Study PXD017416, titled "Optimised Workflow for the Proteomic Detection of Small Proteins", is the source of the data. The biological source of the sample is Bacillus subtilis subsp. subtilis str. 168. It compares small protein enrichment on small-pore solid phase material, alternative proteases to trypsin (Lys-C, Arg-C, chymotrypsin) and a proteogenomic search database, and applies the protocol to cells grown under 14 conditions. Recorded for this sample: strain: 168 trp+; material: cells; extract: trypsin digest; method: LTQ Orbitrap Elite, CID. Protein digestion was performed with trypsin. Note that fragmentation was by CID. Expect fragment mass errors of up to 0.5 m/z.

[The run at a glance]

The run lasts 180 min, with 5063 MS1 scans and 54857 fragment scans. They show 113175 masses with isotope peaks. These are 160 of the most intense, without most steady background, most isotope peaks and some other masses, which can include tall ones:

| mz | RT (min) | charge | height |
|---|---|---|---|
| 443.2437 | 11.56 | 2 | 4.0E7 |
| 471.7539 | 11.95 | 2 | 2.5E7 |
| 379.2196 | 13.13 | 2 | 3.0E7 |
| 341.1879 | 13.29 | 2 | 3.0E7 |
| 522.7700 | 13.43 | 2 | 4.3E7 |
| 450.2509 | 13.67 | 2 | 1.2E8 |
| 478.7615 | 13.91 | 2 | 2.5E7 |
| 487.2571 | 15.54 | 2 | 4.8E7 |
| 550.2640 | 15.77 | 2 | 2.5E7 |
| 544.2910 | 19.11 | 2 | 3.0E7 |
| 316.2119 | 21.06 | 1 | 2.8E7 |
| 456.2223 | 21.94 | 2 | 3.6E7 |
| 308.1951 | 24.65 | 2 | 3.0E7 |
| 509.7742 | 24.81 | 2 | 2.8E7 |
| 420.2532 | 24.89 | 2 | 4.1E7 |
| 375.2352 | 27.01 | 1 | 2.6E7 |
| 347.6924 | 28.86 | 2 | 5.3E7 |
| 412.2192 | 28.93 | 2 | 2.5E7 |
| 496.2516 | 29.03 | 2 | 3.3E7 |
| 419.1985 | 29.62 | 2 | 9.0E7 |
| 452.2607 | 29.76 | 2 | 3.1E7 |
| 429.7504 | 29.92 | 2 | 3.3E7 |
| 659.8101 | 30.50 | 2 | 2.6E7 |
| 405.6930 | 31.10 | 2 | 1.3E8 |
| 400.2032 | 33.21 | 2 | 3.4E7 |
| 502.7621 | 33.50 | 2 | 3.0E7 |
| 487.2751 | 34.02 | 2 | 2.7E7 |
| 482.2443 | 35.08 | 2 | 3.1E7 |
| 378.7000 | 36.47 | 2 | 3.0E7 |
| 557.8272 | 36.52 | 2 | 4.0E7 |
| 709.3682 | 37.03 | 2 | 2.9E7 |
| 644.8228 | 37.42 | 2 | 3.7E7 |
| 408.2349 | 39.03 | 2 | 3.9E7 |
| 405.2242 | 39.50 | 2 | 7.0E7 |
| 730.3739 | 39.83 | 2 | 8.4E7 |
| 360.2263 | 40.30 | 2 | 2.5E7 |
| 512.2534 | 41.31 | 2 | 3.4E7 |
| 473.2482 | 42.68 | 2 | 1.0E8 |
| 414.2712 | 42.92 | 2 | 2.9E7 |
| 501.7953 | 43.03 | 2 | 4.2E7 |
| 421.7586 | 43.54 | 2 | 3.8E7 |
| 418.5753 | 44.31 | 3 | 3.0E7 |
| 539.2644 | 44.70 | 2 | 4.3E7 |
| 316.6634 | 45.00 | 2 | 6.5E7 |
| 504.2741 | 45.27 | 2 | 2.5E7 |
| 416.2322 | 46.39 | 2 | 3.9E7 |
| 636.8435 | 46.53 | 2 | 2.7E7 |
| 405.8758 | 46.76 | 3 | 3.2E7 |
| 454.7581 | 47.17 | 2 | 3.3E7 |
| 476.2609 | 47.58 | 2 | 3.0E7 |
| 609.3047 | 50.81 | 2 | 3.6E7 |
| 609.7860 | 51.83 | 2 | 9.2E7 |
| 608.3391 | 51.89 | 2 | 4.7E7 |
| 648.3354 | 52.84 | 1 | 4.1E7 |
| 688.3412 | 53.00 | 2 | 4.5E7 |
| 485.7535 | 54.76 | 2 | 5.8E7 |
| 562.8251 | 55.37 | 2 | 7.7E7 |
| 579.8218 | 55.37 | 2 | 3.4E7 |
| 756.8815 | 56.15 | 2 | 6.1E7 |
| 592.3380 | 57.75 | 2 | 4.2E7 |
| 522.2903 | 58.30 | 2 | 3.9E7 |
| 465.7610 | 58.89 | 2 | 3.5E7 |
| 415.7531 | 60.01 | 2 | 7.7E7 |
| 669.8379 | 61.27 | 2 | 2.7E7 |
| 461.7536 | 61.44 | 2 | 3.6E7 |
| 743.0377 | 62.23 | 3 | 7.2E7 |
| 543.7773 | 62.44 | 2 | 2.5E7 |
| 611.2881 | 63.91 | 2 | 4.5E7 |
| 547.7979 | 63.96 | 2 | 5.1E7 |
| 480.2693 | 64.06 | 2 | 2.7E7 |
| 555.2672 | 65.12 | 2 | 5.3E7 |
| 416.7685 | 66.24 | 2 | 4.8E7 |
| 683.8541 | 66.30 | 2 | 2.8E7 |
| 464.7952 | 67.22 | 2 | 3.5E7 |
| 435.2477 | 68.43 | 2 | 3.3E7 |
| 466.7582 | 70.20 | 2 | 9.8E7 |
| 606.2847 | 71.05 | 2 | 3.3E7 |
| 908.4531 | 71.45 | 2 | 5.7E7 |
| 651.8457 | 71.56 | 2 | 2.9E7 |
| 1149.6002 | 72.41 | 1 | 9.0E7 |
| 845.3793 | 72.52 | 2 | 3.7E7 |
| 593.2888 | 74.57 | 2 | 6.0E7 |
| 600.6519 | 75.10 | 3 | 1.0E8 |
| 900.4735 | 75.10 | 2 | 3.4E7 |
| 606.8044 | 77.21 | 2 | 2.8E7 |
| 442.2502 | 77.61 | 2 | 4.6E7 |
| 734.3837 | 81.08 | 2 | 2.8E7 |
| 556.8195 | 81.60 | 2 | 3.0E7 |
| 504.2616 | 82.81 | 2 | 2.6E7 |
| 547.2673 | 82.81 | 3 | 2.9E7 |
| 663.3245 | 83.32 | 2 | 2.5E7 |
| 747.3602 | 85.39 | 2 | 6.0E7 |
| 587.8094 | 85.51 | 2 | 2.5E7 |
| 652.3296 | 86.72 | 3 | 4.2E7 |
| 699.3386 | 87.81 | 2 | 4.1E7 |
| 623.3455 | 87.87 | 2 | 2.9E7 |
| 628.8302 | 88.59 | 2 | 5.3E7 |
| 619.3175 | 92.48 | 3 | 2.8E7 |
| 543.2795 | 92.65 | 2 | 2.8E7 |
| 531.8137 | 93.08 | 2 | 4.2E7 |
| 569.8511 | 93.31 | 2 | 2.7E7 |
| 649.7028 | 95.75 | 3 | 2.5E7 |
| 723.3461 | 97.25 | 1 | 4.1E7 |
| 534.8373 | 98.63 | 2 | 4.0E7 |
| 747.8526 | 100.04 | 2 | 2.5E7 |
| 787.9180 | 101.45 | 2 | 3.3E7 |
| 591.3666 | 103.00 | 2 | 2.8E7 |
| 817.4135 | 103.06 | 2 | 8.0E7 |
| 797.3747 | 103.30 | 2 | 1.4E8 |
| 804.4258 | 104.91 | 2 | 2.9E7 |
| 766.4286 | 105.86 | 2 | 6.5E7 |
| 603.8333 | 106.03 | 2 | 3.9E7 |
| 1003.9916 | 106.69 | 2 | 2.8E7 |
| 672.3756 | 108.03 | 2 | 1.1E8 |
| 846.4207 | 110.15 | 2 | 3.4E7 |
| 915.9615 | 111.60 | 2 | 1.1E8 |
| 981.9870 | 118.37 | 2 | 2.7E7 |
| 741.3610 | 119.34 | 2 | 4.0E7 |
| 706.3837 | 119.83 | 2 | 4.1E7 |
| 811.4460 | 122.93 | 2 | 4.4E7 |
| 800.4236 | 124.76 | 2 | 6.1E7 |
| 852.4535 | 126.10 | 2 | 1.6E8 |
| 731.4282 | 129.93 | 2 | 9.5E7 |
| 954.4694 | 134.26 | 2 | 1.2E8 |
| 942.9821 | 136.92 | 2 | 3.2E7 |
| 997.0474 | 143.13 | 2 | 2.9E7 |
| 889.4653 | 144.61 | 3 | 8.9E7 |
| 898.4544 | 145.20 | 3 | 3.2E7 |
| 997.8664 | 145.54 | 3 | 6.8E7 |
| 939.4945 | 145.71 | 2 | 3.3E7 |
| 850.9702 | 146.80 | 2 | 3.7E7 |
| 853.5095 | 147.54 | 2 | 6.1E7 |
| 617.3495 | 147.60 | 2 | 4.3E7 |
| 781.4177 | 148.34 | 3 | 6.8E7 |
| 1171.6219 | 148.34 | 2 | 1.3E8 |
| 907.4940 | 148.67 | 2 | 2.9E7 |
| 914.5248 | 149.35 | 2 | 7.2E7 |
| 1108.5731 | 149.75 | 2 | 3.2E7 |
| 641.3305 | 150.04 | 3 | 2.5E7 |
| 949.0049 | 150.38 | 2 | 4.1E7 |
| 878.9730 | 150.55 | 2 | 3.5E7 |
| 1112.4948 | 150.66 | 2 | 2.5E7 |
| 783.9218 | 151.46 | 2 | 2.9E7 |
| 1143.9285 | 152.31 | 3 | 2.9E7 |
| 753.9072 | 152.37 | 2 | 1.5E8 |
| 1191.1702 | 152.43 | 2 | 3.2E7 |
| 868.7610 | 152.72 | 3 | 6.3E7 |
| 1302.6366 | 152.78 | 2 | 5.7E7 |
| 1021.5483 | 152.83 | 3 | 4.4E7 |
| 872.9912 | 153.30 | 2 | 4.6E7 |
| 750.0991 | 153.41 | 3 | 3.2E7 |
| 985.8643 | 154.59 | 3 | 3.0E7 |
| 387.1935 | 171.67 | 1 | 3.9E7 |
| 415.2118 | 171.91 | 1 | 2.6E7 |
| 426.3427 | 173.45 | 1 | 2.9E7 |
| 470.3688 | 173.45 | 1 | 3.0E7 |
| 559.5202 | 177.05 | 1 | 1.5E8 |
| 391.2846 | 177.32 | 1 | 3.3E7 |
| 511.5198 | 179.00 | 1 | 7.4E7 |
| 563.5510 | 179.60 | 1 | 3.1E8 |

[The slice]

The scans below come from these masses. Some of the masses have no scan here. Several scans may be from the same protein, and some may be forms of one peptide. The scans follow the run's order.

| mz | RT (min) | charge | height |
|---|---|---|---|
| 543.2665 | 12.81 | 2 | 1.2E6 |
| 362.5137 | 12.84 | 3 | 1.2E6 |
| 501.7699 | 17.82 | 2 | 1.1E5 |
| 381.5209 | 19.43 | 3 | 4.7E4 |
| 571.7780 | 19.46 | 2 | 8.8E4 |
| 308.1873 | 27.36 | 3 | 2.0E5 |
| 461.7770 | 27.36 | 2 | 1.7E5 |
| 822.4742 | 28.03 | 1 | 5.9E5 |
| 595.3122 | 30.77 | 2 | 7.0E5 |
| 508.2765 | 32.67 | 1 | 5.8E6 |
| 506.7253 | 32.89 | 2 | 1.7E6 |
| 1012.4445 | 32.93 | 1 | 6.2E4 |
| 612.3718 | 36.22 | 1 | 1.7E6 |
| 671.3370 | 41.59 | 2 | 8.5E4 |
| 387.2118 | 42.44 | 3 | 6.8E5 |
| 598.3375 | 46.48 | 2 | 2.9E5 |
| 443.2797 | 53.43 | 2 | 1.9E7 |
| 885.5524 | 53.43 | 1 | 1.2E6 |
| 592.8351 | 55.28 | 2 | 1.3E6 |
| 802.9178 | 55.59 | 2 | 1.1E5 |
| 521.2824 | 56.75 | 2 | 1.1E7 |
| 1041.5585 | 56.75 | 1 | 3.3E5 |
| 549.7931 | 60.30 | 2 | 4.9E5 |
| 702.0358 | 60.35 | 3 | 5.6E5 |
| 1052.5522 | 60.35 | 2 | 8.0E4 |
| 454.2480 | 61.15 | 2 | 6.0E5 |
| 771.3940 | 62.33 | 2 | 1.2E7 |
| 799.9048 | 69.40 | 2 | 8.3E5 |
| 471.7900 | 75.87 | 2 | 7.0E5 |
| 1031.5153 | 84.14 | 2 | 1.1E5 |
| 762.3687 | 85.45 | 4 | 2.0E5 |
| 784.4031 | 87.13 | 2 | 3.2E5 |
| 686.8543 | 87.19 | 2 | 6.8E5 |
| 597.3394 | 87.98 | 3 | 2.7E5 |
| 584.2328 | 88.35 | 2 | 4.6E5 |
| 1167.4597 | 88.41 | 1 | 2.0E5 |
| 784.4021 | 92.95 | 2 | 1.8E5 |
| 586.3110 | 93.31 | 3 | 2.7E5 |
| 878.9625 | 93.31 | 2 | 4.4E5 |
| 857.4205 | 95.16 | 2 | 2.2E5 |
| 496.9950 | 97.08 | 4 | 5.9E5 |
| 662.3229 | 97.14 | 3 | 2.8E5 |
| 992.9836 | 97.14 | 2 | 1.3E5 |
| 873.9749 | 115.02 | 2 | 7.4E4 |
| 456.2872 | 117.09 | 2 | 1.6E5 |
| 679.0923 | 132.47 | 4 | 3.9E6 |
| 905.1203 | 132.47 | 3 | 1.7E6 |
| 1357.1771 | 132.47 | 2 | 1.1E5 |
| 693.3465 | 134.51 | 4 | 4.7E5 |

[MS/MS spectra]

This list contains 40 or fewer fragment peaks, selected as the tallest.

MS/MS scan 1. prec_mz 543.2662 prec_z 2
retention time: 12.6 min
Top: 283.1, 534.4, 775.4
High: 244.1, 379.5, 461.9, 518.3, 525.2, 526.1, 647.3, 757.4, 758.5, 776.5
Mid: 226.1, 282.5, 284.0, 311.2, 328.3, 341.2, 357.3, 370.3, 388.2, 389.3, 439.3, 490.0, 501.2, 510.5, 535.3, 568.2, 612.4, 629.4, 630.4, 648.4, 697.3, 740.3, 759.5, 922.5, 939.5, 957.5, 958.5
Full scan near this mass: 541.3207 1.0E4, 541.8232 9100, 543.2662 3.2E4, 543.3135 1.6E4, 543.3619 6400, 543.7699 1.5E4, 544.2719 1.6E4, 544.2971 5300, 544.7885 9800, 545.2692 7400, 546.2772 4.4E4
Best hit: YFQEENKK (95%)
From: Inosine-5'-monophosphate dehydrogenase (guaB, P21879)
Annotation: y3 (389.3), y4 (518.3), y5 (647.3), y6 (775.4), y6(2+) (388.2), y7 (922.5), y7(2+) (461.9), b2 (311.2), b3 (439.3), b4 (568.2), b5 (697.3), b7 (939.5), y4-NH3 (501.2), y5-H2O (629.4), y6-H2O (757.4), a2 (283.1), precursor-H2O(2+) (534.4), y5 13C (648.4), y6 13C (776.5)

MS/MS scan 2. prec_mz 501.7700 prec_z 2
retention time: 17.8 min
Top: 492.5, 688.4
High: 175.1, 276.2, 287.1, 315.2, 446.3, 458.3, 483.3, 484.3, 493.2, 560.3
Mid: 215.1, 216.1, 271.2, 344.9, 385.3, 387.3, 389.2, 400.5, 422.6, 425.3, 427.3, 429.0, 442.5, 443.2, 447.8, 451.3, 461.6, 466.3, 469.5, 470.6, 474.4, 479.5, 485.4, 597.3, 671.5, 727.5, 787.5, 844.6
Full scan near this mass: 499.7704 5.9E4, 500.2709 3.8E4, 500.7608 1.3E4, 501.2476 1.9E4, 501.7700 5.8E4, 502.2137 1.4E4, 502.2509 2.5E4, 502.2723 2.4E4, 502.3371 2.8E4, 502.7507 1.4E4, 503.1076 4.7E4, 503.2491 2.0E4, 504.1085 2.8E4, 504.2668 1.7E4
Best hit: TGGVQNGITR (99%)
From: Dihydroxy-acid dehydratase (ilvD, P51785)
Annotation: y1 (175.1), y2 (276.2), y3 (389.2), y4 (446.3), y5 (560.3), y6 (688.4), y6(2+) (344.9), y7 (787.5), y8 (844.6), y9(2+) (451.3), b3 (216.1), b4 (315.2), b5 (443.2), b8 (727.5), y7-H2O(2+) (385.3), b5-H2O (425.3), b7-NH3 (597.3), a4 (287.1), precursor-H2O(2+) (492.5)

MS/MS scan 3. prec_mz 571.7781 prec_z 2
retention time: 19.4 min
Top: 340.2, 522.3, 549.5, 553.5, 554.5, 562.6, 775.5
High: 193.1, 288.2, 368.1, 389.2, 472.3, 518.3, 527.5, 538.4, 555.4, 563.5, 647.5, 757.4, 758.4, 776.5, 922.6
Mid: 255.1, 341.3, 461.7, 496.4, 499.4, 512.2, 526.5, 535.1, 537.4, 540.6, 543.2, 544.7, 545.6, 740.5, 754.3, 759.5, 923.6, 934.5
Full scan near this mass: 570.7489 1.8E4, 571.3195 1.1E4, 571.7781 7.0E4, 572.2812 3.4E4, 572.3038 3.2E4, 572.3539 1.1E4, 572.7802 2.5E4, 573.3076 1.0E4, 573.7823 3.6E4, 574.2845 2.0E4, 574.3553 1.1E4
Relative to scan 1, this peptide measures about 57.02 Da heavier. The peaks in common include scan 1's y3, y4, y5, y6, y7 and y7(2+). Moved by the same mass: that scan's b2 to 368.1, b3 to 496.4, b5 to 754.3.
Best hit: (cam)-YFQEENKK (85%)
From: Inosine-5'-monophosphate dehydrogenase (guaB, P21879)
Annotation: y3 (389.2), y4 (518.3), y5 (647.5), y6 (775.5), y7 (922.6), y7(2+) (461.7), b2 (368.1), b3 (496.4), b5 (754.3), y6-H2O (757.4), a1 (193.1), a2 (340.2), precursor-H2O(2+) (562.6), y6 13C (776.5), y7 13C (923.6)

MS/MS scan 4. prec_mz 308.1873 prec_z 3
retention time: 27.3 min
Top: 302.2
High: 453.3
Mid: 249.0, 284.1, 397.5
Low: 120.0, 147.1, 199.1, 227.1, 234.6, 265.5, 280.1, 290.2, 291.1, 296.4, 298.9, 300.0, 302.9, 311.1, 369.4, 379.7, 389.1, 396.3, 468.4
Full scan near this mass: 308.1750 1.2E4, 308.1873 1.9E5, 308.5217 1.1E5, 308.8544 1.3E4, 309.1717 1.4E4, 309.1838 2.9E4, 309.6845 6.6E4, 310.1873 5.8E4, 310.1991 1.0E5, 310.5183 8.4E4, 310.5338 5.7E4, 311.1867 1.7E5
Best hit: QGGLGIIHK (98%)
From: Inosine-5'-monophosphate dehydrogenase (guaB, P21879)
Annotation: y2 (284.1), y3(2+) (199.1), y7(2+) (369.4), precursor-H2O(3+) (302.2)

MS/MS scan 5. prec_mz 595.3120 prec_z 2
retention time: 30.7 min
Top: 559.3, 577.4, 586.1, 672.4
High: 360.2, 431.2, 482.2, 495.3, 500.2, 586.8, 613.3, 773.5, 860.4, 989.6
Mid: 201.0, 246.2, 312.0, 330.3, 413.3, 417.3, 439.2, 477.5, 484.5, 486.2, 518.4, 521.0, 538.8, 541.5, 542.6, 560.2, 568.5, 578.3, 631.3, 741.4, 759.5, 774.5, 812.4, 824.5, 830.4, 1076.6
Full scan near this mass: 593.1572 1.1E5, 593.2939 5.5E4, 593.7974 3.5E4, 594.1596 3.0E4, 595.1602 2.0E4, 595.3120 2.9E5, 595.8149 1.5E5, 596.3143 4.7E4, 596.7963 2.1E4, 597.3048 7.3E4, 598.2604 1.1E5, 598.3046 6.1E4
Best hit: LSESTIQANAR (99%)
From: Glucosamine-6-phosphate deaminase 2 (gamA, O31458)
Annotation: y2 (246.2), y3 (360.2), y4 (431.2), y5 (559.3), y6 (672.4), y7 (773.5), y8 (860.4), y9 (989.6), y9(2+) (495.3), y10 (1076.6), y10(2+) (538.8), b2 (201.0), b3 (330.3), b4 (417.3), b5 (518.4), b6 (631.3), b7 (759.5), b8 (830.4), y4-H2O (413.3), b5-H2O (500.2), b6-H2O (613.3), b7-H2O (741.4), b8-H2O (812.4), precursor-H2O(2+) (586.1), y5 13C (560.2), y7 13C (774.5)

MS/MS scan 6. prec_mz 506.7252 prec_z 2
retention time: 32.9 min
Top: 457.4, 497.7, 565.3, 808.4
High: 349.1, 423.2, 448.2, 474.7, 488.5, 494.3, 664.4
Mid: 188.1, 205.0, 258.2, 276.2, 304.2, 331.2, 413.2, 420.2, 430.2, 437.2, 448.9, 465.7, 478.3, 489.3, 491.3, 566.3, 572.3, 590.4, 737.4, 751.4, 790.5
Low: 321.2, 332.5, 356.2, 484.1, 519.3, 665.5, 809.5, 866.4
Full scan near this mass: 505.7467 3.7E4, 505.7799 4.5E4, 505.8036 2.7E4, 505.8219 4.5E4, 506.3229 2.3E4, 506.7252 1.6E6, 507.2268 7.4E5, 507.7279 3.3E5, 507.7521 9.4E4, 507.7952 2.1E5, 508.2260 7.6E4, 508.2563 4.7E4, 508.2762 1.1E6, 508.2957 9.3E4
Best hit: GM(ox)GSVAAM(ox)EK (99%)
From: Inosine-5'-monophosphate dehydrogenase (guaB, P21879)
Annotation: y2 (276.2), y3 (423.2), y4 (494.3), y5 (565.3), y6 (664.4), y7 (751.4), y8 (808.4), y9(2+) (478.3), b2 (205.0), b4 (349.1), b5 (448.2), b6 (519.3), b8 (737.4), b9 (866.4), y2-H2O (258.2), y8-H2O (790.5), b2-NH3 (188.1), b4-H2O (331.2), b5-H2O (430.2), b7-H2O (572.3), a4 (321.2), a5 (420.2), a6 (491.3), precursor-H2O(2+) (497.7), y5 13C (566.3), y6 13C (665.5), y8 13C (809.5)

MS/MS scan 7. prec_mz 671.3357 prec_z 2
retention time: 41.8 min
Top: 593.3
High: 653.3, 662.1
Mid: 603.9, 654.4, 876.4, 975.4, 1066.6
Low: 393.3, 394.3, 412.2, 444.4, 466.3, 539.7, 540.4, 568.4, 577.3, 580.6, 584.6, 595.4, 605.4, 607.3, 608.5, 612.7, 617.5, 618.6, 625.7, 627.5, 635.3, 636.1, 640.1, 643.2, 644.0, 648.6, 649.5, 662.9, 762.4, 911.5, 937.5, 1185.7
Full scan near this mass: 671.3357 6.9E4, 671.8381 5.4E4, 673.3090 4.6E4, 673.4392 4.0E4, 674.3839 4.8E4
Best hit: GVPIVNNEEDQK (99%)
From: Inosine-5'-monophosphate dehydrogenase (guaB, P21879)
Annotation: y7 (876.4), y8 (975.4), y10 (1185.7), y10(2+) (593.3), b5 (466.3), b6 (580.6), precursor-H2O(2+) (662.1)

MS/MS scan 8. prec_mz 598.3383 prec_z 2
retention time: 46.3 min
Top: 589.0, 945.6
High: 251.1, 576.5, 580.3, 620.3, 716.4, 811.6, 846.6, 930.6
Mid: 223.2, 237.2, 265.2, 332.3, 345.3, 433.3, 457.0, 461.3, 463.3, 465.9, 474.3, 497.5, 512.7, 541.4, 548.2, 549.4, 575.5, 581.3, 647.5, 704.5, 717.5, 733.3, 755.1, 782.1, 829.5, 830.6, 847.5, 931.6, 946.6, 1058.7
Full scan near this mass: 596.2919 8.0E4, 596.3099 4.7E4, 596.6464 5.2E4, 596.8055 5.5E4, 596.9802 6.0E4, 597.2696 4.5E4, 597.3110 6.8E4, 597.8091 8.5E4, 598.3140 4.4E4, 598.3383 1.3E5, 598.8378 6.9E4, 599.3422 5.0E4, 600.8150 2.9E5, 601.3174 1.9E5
Best hit: HIVLLASGEEK (99%)
From: Glucosamine-6-phosphate deaminase 2 (gamA, O31458)
Annotation: y5 (549.4), y6 (620.3), y7 (733.3), y8 (846.6), y9 (945.6), y10 (1058.7), b2 (251.1), b4 (463.3), b5 (576.5), b6 (647.5), y8-NH3 (829.5), b3-H2O (332.3), a2 (223.2), b7-H2O or y7-NH3 (716.4), precursor-H2O(2+) (589.0), y8 13C (847.5), y9 13C (946.6)

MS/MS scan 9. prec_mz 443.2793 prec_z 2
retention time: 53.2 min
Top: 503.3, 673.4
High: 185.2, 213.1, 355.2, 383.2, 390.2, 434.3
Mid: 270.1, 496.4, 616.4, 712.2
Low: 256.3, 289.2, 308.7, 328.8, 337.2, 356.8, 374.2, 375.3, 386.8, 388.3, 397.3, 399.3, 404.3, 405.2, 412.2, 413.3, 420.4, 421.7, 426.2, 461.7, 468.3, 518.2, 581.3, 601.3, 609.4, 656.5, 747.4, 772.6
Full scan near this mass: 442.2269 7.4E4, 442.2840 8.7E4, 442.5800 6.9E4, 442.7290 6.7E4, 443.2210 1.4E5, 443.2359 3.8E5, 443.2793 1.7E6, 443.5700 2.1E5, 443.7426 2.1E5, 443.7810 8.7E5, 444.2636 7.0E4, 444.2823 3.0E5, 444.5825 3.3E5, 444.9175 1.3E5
Best hit: LVGIITNR (99%)
From: Inosine-5'-monophosphate dehydrogenase (guaB, P21879)
Annotation: y2 (289.2), y3 (390.2), y4 (503.3), y5 (616.4), y5(2+) (308.7), y6 (673.4), y6(2+) (337.2), y7 (772.6), b2 (213.1), b3 (270.1), b4 (383.2), b5 (496.4), a2 (185.2), a4 (355.2), precursor-H2O(2+) (434.3)

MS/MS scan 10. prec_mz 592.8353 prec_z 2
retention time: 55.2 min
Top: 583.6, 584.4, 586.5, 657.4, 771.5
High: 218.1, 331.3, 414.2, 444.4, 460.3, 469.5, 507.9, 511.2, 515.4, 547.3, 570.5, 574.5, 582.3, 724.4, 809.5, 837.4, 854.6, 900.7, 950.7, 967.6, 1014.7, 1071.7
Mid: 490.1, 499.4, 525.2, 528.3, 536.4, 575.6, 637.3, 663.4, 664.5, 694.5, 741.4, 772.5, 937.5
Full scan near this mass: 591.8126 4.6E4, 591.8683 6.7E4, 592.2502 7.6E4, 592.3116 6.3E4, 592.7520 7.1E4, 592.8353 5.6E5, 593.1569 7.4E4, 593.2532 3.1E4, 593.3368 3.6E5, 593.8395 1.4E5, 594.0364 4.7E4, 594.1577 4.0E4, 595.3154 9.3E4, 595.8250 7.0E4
Best hit: IGNENAAALIAK (99%)
From: Uncharacterized protein YpuA (ypuA, P31847)
Annotation: y2 (218.1), y3 (331.3), y4 (444.4), y5 (515.4), y6 (586.5), y7 (657.4), y8 (771.5), y9 (900.7), y10 (1014.7), y10(2+) (507.9), y11 (1071.7), y11(2+) (536.4), b4 (414.2), b5 (528.3), b8 (741.4), b9 (854.6), b10 (967.6), b5-NH3 (511.2), b6-NH3 (582.3), b8-NH3 (724.4), b9-NH3 (837.4), precursor-H2O(2+) (583.6), y8 13C (772.5)

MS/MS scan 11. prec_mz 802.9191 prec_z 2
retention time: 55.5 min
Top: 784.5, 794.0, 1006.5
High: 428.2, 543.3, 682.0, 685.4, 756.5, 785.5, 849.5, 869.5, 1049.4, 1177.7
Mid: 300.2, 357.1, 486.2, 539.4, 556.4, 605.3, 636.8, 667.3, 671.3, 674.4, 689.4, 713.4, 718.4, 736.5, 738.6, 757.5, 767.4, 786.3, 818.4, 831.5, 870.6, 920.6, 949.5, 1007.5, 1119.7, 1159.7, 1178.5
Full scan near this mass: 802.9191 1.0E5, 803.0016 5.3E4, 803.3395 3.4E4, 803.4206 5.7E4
Best hit: EINEIHIAEQPPSK (99%)
From: Uncharacterized protein YusI (yusI, O32175)
Annotation: y4 (428.2), y5 (556.4), y6 (685.4), y7 (756.5), y8 (869.5), y9 (1006.5), y10 (1119.7), y12(2+) (682.0), y13(2+) (738.6), b3 (357.1), b4 (486.2), b6 (736.5), b7 (849.5), b8 (920.6), b10 (1177.7), y5-NH3 (539.4), y6-H2O (667.3), b6-H2O (718.4), b7-H2O (831.5), precursor-H2O(2+) (794.0), y7 13C (757.5), y8 13C (870.6), y9 13C (1007.5), b10 13C (1178.5)

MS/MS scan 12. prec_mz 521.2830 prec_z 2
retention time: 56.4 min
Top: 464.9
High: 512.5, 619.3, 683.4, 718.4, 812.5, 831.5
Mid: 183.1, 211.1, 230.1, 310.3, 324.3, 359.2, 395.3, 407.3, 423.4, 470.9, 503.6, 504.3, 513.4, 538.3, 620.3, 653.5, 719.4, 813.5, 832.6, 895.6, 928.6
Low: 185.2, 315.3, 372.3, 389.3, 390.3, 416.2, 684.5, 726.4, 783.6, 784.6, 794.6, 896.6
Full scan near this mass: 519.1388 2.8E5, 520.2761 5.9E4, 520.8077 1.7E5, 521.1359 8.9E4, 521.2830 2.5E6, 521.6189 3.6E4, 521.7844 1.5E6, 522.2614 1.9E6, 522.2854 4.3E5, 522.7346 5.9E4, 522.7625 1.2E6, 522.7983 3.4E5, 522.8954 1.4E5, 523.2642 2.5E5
Best hit: LPLVDDQNK (99%)
From: Inosine-5'-monophosphate dehydrogenase (guaB, P21879)
Annotation: y3 (389.3), y4 (504.3), y5 (619.3), y5(2+) (310.3), y6 (718.4), y7 (831.5), y8 (928.6), y8(2+) (464.9), b2 (211.1), b3 (324.3), b4 (423.4), b5 (538.3), b6 (653.5), b8 (895.6), y3-NH3 (372.3), a2 (183.1), a4 (395.3), precursor-H2O(2+) (512.5), y5 13C (620.3), y6 13C (719.4), y7 13C (832.6), b8 13C (896.6)

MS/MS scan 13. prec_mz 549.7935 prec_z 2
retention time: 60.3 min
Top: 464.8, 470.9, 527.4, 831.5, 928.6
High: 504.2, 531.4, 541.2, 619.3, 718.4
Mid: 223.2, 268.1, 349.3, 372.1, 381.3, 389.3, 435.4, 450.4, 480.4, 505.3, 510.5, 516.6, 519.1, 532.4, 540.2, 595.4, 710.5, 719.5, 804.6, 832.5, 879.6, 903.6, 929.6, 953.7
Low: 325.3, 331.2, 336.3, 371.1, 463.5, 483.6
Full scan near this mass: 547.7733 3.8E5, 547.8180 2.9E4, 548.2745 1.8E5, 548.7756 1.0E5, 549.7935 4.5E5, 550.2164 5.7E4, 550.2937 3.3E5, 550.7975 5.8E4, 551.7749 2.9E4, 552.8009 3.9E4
Compared with scan 12, this peptide measures about 57.02 Da heavier. Shared peaks include scan 12's y3, y4, y5, y6, y7, y8 and y8(2+). Shifted by that mass: scan 12's b2 to 268.1, b3 to 381.3, b4 to 480.4, b5 to 595.4, b6 to 710.5.
Best hit: (cam)-LPLVDDQNK (85%)
From: Inosine-5'-monophosphate dehydrogenase (guaB, P21879)
Annotation: y3 (389.3), y4 (504.2), y5 (619.3), y6 (718.4), y7 (831.5), y8 (928.6), y8(2+) (464.8), b2 (268.1), b3 (381.3), b4 (480.4), b5 (595.4), b6 (710.5), precursor-H2O(2+) (541.2), y4 13C (505.3), y6 13C (719.5), y7 13C (832.5), y8 13C (929.6)

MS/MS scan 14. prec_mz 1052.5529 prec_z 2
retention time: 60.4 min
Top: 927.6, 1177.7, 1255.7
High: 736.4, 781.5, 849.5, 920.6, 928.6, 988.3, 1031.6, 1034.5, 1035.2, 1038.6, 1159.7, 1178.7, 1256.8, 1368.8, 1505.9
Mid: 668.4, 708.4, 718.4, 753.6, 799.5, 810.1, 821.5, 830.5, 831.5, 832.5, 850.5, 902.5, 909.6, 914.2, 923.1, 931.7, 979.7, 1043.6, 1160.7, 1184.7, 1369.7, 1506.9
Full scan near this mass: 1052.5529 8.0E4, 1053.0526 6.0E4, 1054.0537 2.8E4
Compared with scan 11, the neutral mass is about 499.27 Da heavier. Shared peaks include that scan's b6, b7, b8 and b10. Moved by the same mass: that scan's y4 to 927.6 (y8 here), y6 to 1184.7 (y10 here), y7 to 1255.7 (y11 here), y8 to 1368.8 (y12 here), y9 to 1505.9 (y13 here).
Best hit: EINEIHIAEQPPSKEELK (99%)
From: Uncharacterized protein YusI (yusI, O32175)
Annotation: y7 (830.5), y8 (927.6), y10 (1184.7), y11 (1255.7), y12 (1368.8), y13 (1505.9), y13(2+) (753.6), y14(2+) (810.1), y16(2+) (931.7), y17(2+) (988.3), b6 (736.4), b7 (849.5), b8 (920.6), b10 (1177.7), y8-H2O (909.6), y9-NH3 (1038.6), b6-H2O (718.4), b7-H2O (831.5), b7-NH3 (832.5), b8-H2O (902.5), b9-H2O (1031.6), b10-H2O (1159.7), a6 (708.4), a7 (821.5), precursor-H2O(2+) (1043.6), b7 13C (850.5), y8 13C (928.6), b10-H2O 13C (1160.7), b10 13C (1178.7), y11 13C (1256.8), y12 13C (1369.7), y13 13C (1506.9)

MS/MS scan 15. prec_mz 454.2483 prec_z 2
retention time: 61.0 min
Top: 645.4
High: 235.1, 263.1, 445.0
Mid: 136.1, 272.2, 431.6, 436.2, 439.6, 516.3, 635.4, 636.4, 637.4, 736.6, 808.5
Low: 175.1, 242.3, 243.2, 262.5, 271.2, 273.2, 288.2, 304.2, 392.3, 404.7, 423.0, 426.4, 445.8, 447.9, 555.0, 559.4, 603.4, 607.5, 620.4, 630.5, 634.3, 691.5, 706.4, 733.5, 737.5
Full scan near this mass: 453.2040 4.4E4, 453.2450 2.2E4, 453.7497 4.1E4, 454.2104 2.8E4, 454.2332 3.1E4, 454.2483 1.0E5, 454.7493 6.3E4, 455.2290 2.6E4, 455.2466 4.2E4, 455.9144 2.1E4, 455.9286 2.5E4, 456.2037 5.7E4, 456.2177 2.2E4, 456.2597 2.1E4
Best hit: VYEDLIR (95%)
From: Glucosamine-6-phosphate deaminase 2 (gamA, O31458)
Annotation: y1 (175.1), y2 (288.2), y4 (516.3), y5 (645.4), y6 (808.5), y6(2+) (404.7), b2 (263.1), b3 (392.3), b5 (620.4), b6 (733.5), y2-NH3 (271.2), a2 (235.1), precursor-H2O(2+) (445.0), Y immonium (136.1)

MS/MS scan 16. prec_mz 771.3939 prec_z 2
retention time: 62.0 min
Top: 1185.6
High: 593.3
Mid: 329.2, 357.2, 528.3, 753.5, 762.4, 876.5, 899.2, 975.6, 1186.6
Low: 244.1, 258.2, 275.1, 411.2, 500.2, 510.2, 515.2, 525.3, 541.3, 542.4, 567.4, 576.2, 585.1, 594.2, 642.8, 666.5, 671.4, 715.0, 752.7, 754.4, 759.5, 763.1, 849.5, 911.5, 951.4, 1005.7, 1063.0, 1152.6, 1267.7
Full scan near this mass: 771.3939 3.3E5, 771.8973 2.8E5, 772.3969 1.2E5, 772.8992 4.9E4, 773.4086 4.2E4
Relative to scan 7, this peptide measures about 200.12 Da heavier. Recurring here: that scan's y7, y8, y10 and y10(2+). Moved by the same mass: scan 7's b5 to 666.5 (b7 here).
Best hit: ISGVPIVNNEEDQK (99%)
From: Inosine-5'-monophosphate dehydrogenase (guaB, P21879)
Annotation: y2 (275.1), y6 (762.4), y7 (876.5), y8 (975.6), y10 (1185.6), y10(2+) (593.3), y11(2+) (642.8), y13(2+) (715.0), b4 (357.2), b6 (567.4), b7 (666.5), b11 (1152.6), b10-H2O (1005.7), a4 (329.2), y10 13C (1186.6)

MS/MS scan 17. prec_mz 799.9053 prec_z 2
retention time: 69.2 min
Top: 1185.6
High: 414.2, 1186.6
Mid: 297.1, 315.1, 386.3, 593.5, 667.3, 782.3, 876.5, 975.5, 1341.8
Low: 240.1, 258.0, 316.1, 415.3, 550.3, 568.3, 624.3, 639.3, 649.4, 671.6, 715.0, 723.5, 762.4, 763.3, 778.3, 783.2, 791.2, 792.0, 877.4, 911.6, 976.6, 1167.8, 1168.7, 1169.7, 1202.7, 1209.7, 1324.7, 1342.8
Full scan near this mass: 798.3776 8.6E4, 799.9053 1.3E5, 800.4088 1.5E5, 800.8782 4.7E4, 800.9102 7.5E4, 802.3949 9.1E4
Against scan 16, this peptide measures about 57.02 Da heavier. Recurring here: scan 16's y6, y7, y8, y10, y10(2+) and y13(2+). Moved by the same mass: scan 16's b4 to 414.2, b6 to 624.3, b7 to 723.5, b11 to 1209.7.
Best hit: (cam)-ISGVPIVNNEEDQK (85%)
From: Inosine-5'-monophosphate dehydrogenase (guaB, P21879)
Annotation: y6 (762.4), y7 (876.5), y8 (975.5), y10 (1185.6), y10(2+) (593.5), y12 (1341.8), y13(2+) (715.0), b3 (315.1), b4 (414.2), b6 (624.3), b7 (723.5), b11 (1209.7), y10-NH3 (1168.7), b2-H2O (240.1), b3-H2O (297.1), a4 (386.3), precursor-H2O(2+) (791.2), b4 13C (415.3), y6 13C (763.3), y7 13C (877.4), y8 13C (976.6), y10-NH3 13C (1169.7), y10 13C (1186.6), y12 13C (1342.8)

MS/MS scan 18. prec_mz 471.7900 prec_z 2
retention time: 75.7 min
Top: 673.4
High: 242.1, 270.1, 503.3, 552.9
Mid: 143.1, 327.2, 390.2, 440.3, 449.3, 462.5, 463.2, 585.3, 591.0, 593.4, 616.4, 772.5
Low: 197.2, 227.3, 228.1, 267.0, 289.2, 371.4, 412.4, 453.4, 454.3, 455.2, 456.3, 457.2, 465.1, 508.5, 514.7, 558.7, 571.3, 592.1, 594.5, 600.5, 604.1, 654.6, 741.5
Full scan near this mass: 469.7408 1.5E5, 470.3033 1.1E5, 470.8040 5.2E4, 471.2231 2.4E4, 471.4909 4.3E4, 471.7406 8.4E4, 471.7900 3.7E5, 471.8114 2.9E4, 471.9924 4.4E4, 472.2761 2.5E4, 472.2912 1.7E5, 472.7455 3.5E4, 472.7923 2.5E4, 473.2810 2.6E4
Compared with scan 9, the neutral mass is about 57.02 Da heavier. Shared peaks include that scan's y2, y3, y4, y5, y6 and y7. Shifted by that mass: scan 9's b2 to 270.1, b3 to 327.2, b4 to 440.3.
Best hit: (cam)-LVGIITNR (90%)
From: Inosine-5'-monophosphate dehydrogenase (guaB, P21879)
Annotation: y2 (289.2), y3 (390.2), y4 (503.3), y5 (616.4), y6 (673.4), y7 (772.5), b2 (270.1), b3 (327.2), b4 (440.3), b6 (654.6), a1 (143.1), a2 (242.1)

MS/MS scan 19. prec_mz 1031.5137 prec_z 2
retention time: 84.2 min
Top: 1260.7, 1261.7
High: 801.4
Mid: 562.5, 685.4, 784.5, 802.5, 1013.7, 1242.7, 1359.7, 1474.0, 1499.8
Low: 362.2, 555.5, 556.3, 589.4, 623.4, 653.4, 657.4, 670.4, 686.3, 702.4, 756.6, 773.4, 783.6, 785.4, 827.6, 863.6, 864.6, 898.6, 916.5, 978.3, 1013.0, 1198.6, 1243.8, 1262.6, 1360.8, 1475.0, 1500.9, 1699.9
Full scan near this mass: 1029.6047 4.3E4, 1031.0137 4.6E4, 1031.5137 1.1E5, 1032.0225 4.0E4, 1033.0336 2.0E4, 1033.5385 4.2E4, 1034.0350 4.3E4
Best hit: VLDEMNVPDNATTVTVTNK selected as M+1 (99%)
From: Uncharacterized protein YpuA (ypuA, P31847)
Annotation: y3 (362.2), y5 (562.5), y8 (863.6), y12 (1260.7), y13 (1359.7), y14 (1474.0), b6 (702.4), b7 (801.4), b8 (898.6), b9 (1013.7), b11 (1198.6), b14 (1499.8), b16 (1699.9), y9-H2O (916.5), y12-H2O (1242.7), b6-NH3 (685.4), b7-H2O (783.6), b7-NH3 (784.5), a7 (773.4), b6-NH3 13C (686.3), b7-NH3 13C (785.4), b7 13C (802.5), y8 13C (864.6), y12 13C (1261.7), y13 13C (1360.8), y14 13C (1475.0), b14 13C (1500.9)

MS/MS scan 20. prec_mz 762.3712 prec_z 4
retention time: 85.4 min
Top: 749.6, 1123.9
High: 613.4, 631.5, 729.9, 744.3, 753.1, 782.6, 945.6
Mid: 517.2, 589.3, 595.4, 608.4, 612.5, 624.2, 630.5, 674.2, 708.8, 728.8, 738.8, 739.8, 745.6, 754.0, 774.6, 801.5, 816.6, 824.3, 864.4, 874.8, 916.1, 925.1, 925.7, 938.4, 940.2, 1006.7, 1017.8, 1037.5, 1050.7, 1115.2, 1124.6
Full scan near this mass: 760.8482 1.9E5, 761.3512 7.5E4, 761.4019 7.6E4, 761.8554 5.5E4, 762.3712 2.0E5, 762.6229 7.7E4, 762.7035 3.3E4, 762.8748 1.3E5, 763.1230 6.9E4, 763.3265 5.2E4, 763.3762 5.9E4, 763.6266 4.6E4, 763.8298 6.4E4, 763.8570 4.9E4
Best hit: VLDEMNVPDNATTVTVTNKEEHEYLGK (90%)
From: Uncharacterized protein YpuA (ypuA, P31847)
Annotation: y13(2+) (774.6), y15(2+) (874.8), y16(2+) (925.1), y18(2+) (1017.8), y20(2+) (1123.9), y20(3+) (749.6), y21(3+) (782.6), y23(3+) (864.4), y25(3+) (945.6), b7 (801.5)

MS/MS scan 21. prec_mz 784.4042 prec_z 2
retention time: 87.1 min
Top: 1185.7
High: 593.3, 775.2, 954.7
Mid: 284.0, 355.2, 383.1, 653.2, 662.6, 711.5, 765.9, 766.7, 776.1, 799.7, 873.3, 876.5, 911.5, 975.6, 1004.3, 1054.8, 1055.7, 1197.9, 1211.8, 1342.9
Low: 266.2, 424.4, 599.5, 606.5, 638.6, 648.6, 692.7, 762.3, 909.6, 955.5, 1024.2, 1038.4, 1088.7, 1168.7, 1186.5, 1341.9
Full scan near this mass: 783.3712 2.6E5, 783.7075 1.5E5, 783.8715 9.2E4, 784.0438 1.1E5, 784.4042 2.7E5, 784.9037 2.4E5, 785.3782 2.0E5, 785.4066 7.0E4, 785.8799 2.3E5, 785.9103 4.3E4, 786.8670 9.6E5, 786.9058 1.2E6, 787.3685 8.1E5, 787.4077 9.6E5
Against scan 16, the neutral mass is about 26.02 Da heavier. Recurring here: scan 16's y6, y7, y8 and y10. Moved by the same mass: scan 16's b4 to 383.1, b6 to 593.3, b7 to 692.7.
Best hit: (+26)-ISGVPIVNNEEDQK (90%)
From: Inosine-5'-monophosphate dehydrogenase (guaB, P21879)
Annotation: y6 (762.3), y7 (876.5), y8 (975.6), y9 (1088.7), y10 (1185.7), y12 (1341.9), b3 (284.0), b4 (383.1), b6 (593.3), b7 (692.7), y10-NH3 (1168.7), b3-H2O (266.2), a4 (355.2), precursor-H2O(2+) (775.2), y10 13C (1186.5)

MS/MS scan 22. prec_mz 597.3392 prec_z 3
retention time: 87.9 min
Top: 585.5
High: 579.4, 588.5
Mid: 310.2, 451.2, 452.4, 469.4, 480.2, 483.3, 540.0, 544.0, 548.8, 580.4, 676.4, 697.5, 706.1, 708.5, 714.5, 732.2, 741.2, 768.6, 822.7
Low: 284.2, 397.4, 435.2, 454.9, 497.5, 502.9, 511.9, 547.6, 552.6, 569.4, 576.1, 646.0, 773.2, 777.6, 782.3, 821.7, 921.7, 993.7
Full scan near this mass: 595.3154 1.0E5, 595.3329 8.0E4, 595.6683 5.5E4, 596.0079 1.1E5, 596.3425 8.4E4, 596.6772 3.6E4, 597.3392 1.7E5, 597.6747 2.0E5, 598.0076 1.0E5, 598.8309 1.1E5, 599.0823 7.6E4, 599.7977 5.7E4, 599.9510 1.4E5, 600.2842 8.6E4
Best hit: KDAVLGLATGSTPVGLYK (99%)
From: Glucosamine-6-phosphate deaminase 2 (gamA, O31458)
Annotation: y2 (310.2), y4 (480.2), y5 (579.4), y6 (676.4), y7 (777.6), y9 (921.7), y10(2+) (511.9), b7 (697.5), b8 (768.6), b16(2+) (741.2), y5 13C (580.4)

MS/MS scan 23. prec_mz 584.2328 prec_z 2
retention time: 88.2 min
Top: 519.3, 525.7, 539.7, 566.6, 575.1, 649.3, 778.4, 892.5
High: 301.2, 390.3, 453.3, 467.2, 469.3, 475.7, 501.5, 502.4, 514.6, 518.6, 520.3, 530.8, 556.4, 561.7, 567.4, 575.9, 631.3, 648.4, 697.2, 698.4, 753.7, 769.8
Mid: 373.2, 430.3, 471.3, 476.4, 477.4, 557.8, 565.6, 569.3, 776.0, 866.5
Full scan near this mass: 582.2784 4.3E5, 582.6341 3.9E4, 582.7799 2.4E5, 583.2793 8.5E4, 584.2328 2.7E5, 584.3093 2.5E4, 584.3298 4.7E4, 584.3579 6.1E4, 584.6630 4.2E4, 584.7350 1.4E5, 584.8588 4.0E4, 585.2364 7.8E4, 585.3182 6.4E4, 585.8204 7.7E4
Best hit: EDQFEENWA (99%)
From: Uncharacterized protein YusI (yusI, O32175)
Annotation: y3 (390.3), y4 (519.3), y5 (648.4), b3 (373.2), b5 (649.3), b6 (778.4), b7 (892.5), b5-H2O or y5-NH3 (631.3), precursor-H2O(2+) (575.1)

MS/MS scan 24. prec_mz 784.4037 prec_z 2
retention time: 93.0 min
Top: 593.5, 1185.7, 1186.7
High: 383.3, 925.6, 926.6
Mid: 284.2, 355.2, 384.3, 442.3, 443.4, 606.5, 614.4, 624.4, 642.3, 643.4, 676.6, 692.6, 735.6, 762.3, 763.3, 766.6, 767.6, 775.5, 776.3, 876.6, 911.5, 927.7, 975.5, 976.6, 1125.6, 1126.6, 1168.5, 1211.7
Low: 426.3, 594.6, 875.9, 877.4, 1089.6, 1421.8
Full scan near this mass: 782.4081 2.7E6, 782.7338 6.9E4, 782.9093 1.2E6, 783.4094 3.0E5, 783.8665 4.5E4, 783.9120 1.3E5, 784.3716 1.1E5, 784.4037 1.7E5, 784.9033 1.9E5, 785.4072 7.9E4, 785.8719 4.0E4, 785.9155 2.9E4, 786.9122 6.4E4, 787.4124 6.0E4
Best hit: (+26)-ISGVPIVNNEEDQK (40%)
From: Inosine-5'-monophosphate dehydrogenase (guaB, P21879), if the peptide is right
Annotation: y6 (762.3), y7 (876.6), y8 (975.5), y10 (1185.7), b3 (284.2), b4 (383.3), b7 (692.6), b13 (1421.8), y10-NH3 (1168.5), a4 (355.2), b6 or y10(2+) (593.5), precursor-H2O(2+) (775.5), precursor-NH3(2+) (776.3), b4 13C (384.3), y7 13C (877.4), y8 13C (976.6), y10 13C (1186.7)

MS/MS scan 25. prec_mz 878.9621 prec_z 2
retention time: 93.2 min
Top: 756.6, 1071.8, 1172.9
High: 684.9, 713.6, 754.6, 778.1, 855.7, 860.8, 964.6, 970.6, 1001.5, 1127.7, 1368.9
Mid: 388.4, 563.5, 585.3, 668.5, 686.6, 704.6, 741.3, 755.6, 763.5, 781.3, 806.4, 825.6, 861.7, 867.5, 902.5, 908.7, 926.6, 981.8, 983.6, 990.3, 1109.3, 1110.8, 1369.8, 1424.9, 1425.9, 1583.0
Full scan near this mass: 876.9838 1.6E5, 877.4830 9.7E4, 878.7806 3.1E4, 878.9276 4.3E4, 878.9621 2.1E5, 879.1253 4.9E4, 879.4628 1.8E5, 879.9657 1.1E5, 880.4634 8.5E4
Best hit: MAEGPVTTDVPASILQK (99%)
From: Glucosamine-6-phosphate deaminase 2 (gamA, O31458)
Annotation: y3 (388.4), y7 (756.6), y8 (855.7), y9 (970.6), y10 (1071.8), y11 (1172.9), y13 (1368.9), y14 (1425.9), y14(2+) (713.6), y15(2+) (778.1), b6 (585.3), b7 (686.6), b9 (902.5), b10 (1001.5), y14-H2O(2+) (704.6), b7-H2O (668.5), b10-H2O (983.6), a16 (1583.0)

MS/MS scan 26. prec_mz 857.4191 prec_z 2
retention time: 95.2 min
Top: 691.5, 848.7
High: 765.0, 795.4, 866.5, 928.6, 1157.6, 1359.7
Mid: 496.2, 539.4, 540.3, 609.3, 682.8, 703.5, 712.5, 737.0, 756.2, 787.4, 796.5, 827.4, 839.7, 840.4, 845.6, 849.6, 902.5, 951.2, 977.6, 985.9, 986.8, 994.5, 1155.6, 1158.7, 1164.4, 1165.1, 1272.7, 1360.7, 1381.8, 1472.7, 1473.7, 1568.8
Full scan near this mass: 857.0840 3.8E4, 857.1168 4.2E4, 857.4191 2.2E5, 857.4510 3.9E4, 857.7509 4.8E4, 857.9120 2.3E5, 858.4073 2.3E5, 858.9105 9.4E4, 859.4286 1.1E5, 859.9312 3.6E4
Best hit: QLISDYQAGEIDFSK (99%)
From: Glucosamine-6-phosphate deaminase 2 (gamA, O31458)
Annotation: y4 (496.2), y5 (609.3), y7 (795.4), y8 (866.5), y9 (994.5), y10 (1157.6), y11 (1272.7), y12 (1359.7), y13 (1472.7), y13(2+) (737.0), y14-NH3 (1568.8), b5-H2O (539.4), b6-NH3 (703.5), b8-NH3 (902.5), precursor-H2O(2+) (848.7), y7 13C (796.5), y10 13C (1158.7), y12 13C (1360.7), y13 13C (1473.7)

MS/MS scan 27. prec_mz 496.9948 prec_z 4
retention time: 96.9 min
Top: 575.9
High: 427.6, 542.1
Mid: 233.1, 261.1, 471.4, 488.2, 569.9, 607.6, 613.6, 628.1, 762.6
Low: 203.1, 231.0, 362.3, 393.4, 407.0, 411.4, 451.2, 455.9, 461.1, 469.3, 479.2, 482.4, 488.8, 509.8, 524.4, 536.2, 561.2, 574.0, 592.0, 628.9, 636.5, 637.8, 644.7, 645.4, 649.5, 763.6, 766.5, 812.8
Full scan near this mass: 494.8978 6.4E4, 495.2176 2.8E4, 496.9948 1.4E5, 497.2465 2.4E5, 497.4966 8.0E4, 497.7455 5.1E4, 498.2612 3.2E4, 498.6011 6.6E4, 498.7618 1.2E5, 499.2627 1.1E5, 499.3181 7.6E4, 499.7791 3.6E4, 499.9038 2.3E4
Best hit: FLTPDHQVFDAEHLMGK (99%)
From: Inosine-5'-monophosphate dehydrogenase (guaB, P21879)
Annotation: y7(2+) (393.4), y9(2+) (524.4), y12(3+) (471.4), y14(3+) (542.1), y15(3+) (575.9), b2 (261.1), b3 (362.3), a2 (233.1)

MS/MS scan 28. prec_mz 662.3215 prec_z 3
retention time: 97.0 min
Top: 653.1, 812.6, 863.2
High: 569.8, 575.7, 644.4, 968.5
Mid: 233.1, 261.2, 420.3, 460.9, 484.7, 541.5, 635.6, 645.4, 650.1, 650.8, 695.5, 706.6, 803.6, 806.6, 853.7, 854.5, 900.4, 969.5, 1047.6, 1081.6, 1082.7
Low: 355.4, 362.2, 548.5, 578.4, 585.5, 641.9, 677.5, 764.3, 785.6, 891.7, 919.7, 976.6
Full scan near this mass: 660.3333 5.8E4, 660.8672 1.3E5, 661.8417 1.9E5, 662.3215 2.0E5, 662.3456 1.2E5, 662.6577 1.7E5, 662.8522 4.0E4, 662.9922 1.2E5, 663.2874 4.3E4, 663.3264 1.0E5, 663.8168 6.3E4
Same neutral mass as scan 27, in a different charge state and at about the same time. The peaks in common include that scan's b2, b3 and y15(3+).
Best hit: FLTPDHQVFDAEHLMGK (99%)
From: Inosine-5'-monophosphate dehydrogenase (guaB, P21879)
Annotation: y5 (585.5), y7 (785.6), y8 (900.4), y9 (1047.6), y12(2+) (706.6), y14(2+) (812.6), y15(2+) (863.2), y15(3+) (575.7), y16(2+) (919.7), b2 (261.2), b3 (362.2), b15(2+) (891.7), y15-H2O(3+) (569.8), b8-H2O(2+) (460.9), a2 (233.1)

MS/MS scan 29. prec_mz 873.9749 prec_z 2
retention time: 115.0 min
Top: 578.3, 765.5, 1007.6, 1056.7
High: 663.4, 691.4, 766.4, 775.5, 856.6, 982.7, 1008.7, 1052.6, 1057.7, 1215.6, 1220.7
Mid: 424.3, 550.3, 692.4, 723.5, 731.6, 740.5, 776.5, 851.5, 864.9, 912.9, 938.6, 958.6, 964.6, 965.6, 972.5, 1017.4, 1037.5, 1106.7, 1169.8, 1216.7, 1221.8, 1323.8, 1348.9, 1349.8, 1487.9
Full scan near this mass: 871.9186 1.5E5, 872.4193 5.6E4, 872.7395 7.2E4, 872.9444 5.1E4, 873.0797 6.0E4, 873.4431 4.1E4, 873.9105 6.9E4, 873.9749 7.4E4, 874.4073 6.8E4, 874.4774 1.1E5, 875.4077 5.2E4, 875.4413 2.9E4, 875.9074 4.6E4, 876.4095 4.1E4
Best hit: LTALQNVELPMIYNK (99%)
From: Uncharacterized ABC transporter ATP-binding protein YvrO (yvrO, O34979)
Annotation: y3 (424.3), y6 (765.5), y8 (1007.6), y9 (1106.7), y10 (1220.7), y11 (1348.9), y12(2+) (731.6), b7 (740.5), b9 (982.7), b12 (1323.8), b7-NH3 (723.5), b8-H2O (851.5), b9-H2O (964.6), precursor-H2O(2+) (864.9), y6 13C (766.4), y8 13C (1008.7), y10 13C (1221.8), y11 13C (1349.8)

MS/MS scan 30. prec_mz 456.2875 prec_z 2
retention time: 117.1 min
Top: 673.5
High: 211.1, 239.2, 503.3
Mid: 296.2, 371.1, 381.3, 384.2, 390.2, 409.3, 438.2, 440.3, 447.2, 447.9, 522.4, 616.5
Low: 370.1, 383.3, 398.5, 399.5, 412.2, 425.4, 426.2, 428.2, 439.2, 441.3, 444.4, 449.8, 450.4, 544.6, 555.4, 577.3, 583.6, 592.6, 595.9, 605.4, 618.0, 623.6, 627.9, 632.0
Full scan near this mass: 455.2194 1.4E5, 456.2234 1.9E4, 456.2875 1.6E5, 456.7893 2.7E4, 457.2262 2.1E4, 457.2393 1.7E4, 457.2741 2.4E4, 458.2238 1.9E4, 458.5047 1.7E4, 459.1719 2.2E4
Compared with scan 9, the neutral mass is about 26.02 Da heavier. The peaks in common include scan 9's y3, y4, y5 and y6. Moved by the same mass: scan 9's b2 to 239.2, b3 to 296.2, b4 to 409.3, b5 to 522.4.
Best hit: (+26)-LVGIITNR (80%)
From: Inosine-5'-monophosphate dehydrogenase (guaB, P21879), if the peptide is right
Annotation: y3 (390.2), y4 (503.3), y5 (616.5), y6 (673.5), b2 (239.2), b3 (296.2), b4 (409.3), b5 (522.4), b6 (623.6), b6-H2O (605.4), a2 (211.1), a4 (381.3), precursor-H2O(2+) (447.2)

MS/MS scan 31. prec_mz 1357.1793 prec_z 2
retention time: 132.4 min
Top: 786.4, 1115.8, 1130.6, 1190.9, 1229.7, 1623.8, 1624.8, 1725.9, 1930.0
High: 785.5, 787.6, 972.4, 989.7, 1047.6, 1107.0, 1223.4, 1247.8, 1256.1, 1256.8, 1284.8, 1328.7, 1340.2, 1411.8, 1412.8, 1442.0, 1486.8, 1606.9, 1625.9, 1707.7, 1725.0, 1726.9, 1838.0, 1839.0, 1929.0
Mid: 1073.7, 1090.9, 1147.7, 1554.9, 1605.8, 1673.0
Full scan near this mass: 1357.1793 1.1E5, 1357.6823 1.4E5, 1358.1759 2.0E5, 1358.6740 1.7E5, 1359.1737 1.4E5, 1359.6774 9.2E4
Against scan 28, this peptide measures about 728.40 Da heavier. Shared peaks include scan 28's y7 and y9. Moved by the same mass: that scan's b2 to 989.7 (b9 here).
Best hit: GVITNPFFLTPDHQVFDAEHLMGK (90%)
From: Inosine-5'-monophosphate dehydrogenase (guaB, P21879)
Annotation: y7 (785.5), y9 (1047.6), y12 (1411.8), y14 (1623.8), y15 (1725.0), y16 (1838.0), y23(2+) (1328.7), b9 (989.7), b17 (1929.0), y14-H2O (1605.8), b10-NH3 (1073.7), b12-H2O (1284.8)

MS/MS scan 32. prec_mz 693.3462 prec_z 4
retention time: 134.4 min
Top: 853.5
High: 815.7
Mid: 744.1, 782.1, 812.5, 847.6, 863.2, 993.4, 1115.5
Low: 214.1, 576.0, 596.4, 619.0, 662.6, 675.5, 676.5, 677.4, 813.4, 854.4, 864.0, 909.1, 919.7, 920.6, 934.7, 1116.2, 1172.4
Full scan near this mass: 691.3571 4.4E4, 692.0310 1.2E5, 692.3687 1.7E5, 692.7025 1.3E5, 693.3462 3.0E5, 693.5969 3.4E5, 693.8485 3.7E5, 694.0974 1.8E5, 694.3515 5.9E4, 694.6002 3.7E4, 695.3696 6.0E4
Best hit: (cam)-GVITNPFFLTPDHQVFDAEHLMGK (35%)
From: Inosine-5'-monophosphate dehydrogenase (guaB, P21879), if the peptide is right
Annotation: y14(2+) (812.5), y15(2+) (863.2), y16(2+) (919.7), y19(2+) (1115.5), y19(3+) (744.1), y20(3+) (782.1), y21(3+) (815.7), b2 (214.1), y22(3+) or b15-H2O(2+) (853.5)

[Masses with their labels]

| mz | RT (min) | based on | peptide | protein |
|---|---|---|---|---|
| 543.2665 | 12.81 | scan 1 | YFQEENKK | guaB |
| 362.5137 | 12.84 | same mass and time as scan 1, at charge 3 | YFQEENKK | guaB |
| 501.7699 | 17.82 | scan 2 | TGGVQNGITR | ilvD |
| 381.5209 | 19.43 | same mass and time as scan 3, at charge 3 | (cam)-YFQEENKK | guaB |
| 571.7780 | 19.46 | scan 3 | (cam)-YFQEENKK | guaB |
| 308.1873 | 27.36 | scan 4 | QGGLGIIHK | guaB |
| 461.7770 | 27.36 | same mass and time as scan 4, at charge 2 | QGGLGIIHK | guaB |
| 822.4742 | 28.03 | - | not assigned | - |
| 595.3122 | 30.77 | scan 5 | LSESTIQANAR | gamA |
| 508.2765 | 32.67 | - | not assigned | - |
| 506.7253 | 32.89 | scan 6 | GM(ox)GSVAAM(ox)EK | guaB |
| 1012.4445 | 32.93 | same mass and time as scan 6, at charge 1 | GM(ox)GSVAAM(ox)EK | guaB |
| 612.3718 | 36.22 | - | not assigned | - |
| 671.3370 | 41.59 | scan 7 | GVPIVNNEEDQK | guaB |
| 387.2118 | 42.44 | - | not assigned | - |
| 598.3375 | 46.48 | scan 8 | HIVLLASGEEK | gamA |
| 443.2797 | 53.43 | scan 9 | LVGIITNR | guaB |
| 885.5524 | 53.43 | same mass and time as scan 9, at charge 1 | LVGIITNR | guaB |
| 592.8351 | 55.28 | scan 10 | IGNENAAALIAK | ypuA |
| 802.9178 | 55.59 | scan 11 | EINEIHIAEQPPSK | yusI |
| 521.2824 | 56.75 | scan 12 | LPLVDDQNK | guaB |
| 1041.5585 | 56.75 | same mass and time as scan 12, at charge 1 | LPLVDDQNK | guaB |
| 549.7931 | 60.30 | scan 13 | (cam)-LPLVDDQNK | guaB |
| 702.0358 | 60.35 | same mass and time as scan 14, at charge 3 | EINEIHIAEQPPSKEELK | yusI |
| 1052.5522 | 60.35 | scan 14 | EINEIHIAEQPPSKEELK | yusI |
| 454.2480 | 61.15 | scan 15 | VYEDLIR | gamA |
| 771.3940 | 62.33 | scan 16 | ISGVPIVNNEEDQK | guaB |
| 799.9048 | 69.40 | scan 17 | (cam)-ISGVPIVNNEEDQK | guaB |
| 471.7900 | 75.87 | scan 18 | (cam)-LVGIITNR | guaB |
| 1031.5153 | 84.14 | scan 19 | VLDEMNVPDNATTVTVTNK selected as M+1 | ypuA |
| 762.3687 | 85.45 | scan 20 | VLDEMNVPDNATTVTVTNKEEHEYLGK | ypuA |
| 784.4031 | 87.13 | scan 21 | (+26)-ISGVPIVNNEEDQK | guaB |
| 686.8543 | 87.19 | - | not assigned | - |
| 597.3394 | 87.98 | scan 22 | KDAVLGLATGSTPVGLYK | gamA |
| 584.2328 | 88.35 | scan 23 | EDQFEENWA | yusI |
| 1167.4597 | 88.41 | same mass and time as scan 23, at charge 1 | EDQFEENWA | yusI |
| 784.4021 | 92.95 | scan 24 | (+26)-ISGVPIVNNEEDQK (only a guess) | guaB, if the peptide is right |
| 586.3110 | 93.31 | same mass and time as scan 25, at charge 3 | MAEGPVTTDVPASILQK | gamA |
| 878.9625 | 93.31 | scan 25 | MAEGPVTTDVPASILQK | gamA |
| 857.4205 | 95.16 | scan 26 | QLISDYQAGEIDFSK | gamA |
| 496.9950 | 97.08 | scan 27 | FLTPDHQVFDAEHLMGK | guaB |
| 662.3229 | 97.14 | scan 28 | FLTPDHQVFDAEHLMGK | guaB |
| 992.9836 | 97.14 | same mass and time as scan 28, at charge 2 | FLTPDHQVFDAEHLMGK | guaB |
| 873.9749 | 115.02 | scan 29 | LTALQNVELPMIYNK | yvrO |
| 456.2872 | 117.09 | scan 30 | (+26)-LVGIITNR (uncertain) | guaB, if the peptide is right |
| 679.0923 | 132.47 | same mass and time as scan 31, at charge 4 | GVITNPFFLTPDHQVFDAEHLMGK | guaB |
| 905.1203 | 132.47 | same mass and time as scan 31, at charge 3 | GVITNPFFLTPDHQVFDAEHLMGK | guaB |
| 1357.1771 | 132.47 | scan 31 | GVITNPFFLTPDHQVFDAEHLMGK | guaB |
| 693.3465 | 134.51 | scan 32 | (cam)-GVITNPFFLTPDHQVFDAEHLMGK (only a guess) | guaB, if the peptide is right |

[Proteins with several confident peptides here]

- Scans 1, 3, 4, 6, 7, 9, 12, 13, 16, 17, 18, 21, 27, 28 and 31: 9 peptides of Inosine-5'-monophosphate dehydrogenase (guaB, P21879). These scans cover residues 66-74, 94-117, 120-141, 186-194, 390-399 and 405-412 of its 488 residues. Scans 24, 30 and 32 may belong here too.
- Scans 5, 8, 15, 22, 25 and 26: 6 peptides of Glucosamine-6-phosphate deaminase 2 (gamA, O31458). These scans cover residues 28-60, 115-121, 157-167, 194-204 and 211-227 of its 249 residues.
- Scans 10, 19 and 20: 3 peptides of Uncharacterized protein YpuA (ypuA, P31847). These scans cover residues 47-73 and 179-190 of its 290 residues.
- Scans 11, 14 and 23: 3 peptides of Uncharacterized protein YusI (yusI, O32175). These scans cover residues 27-44 and 110-118 of its 118 residues.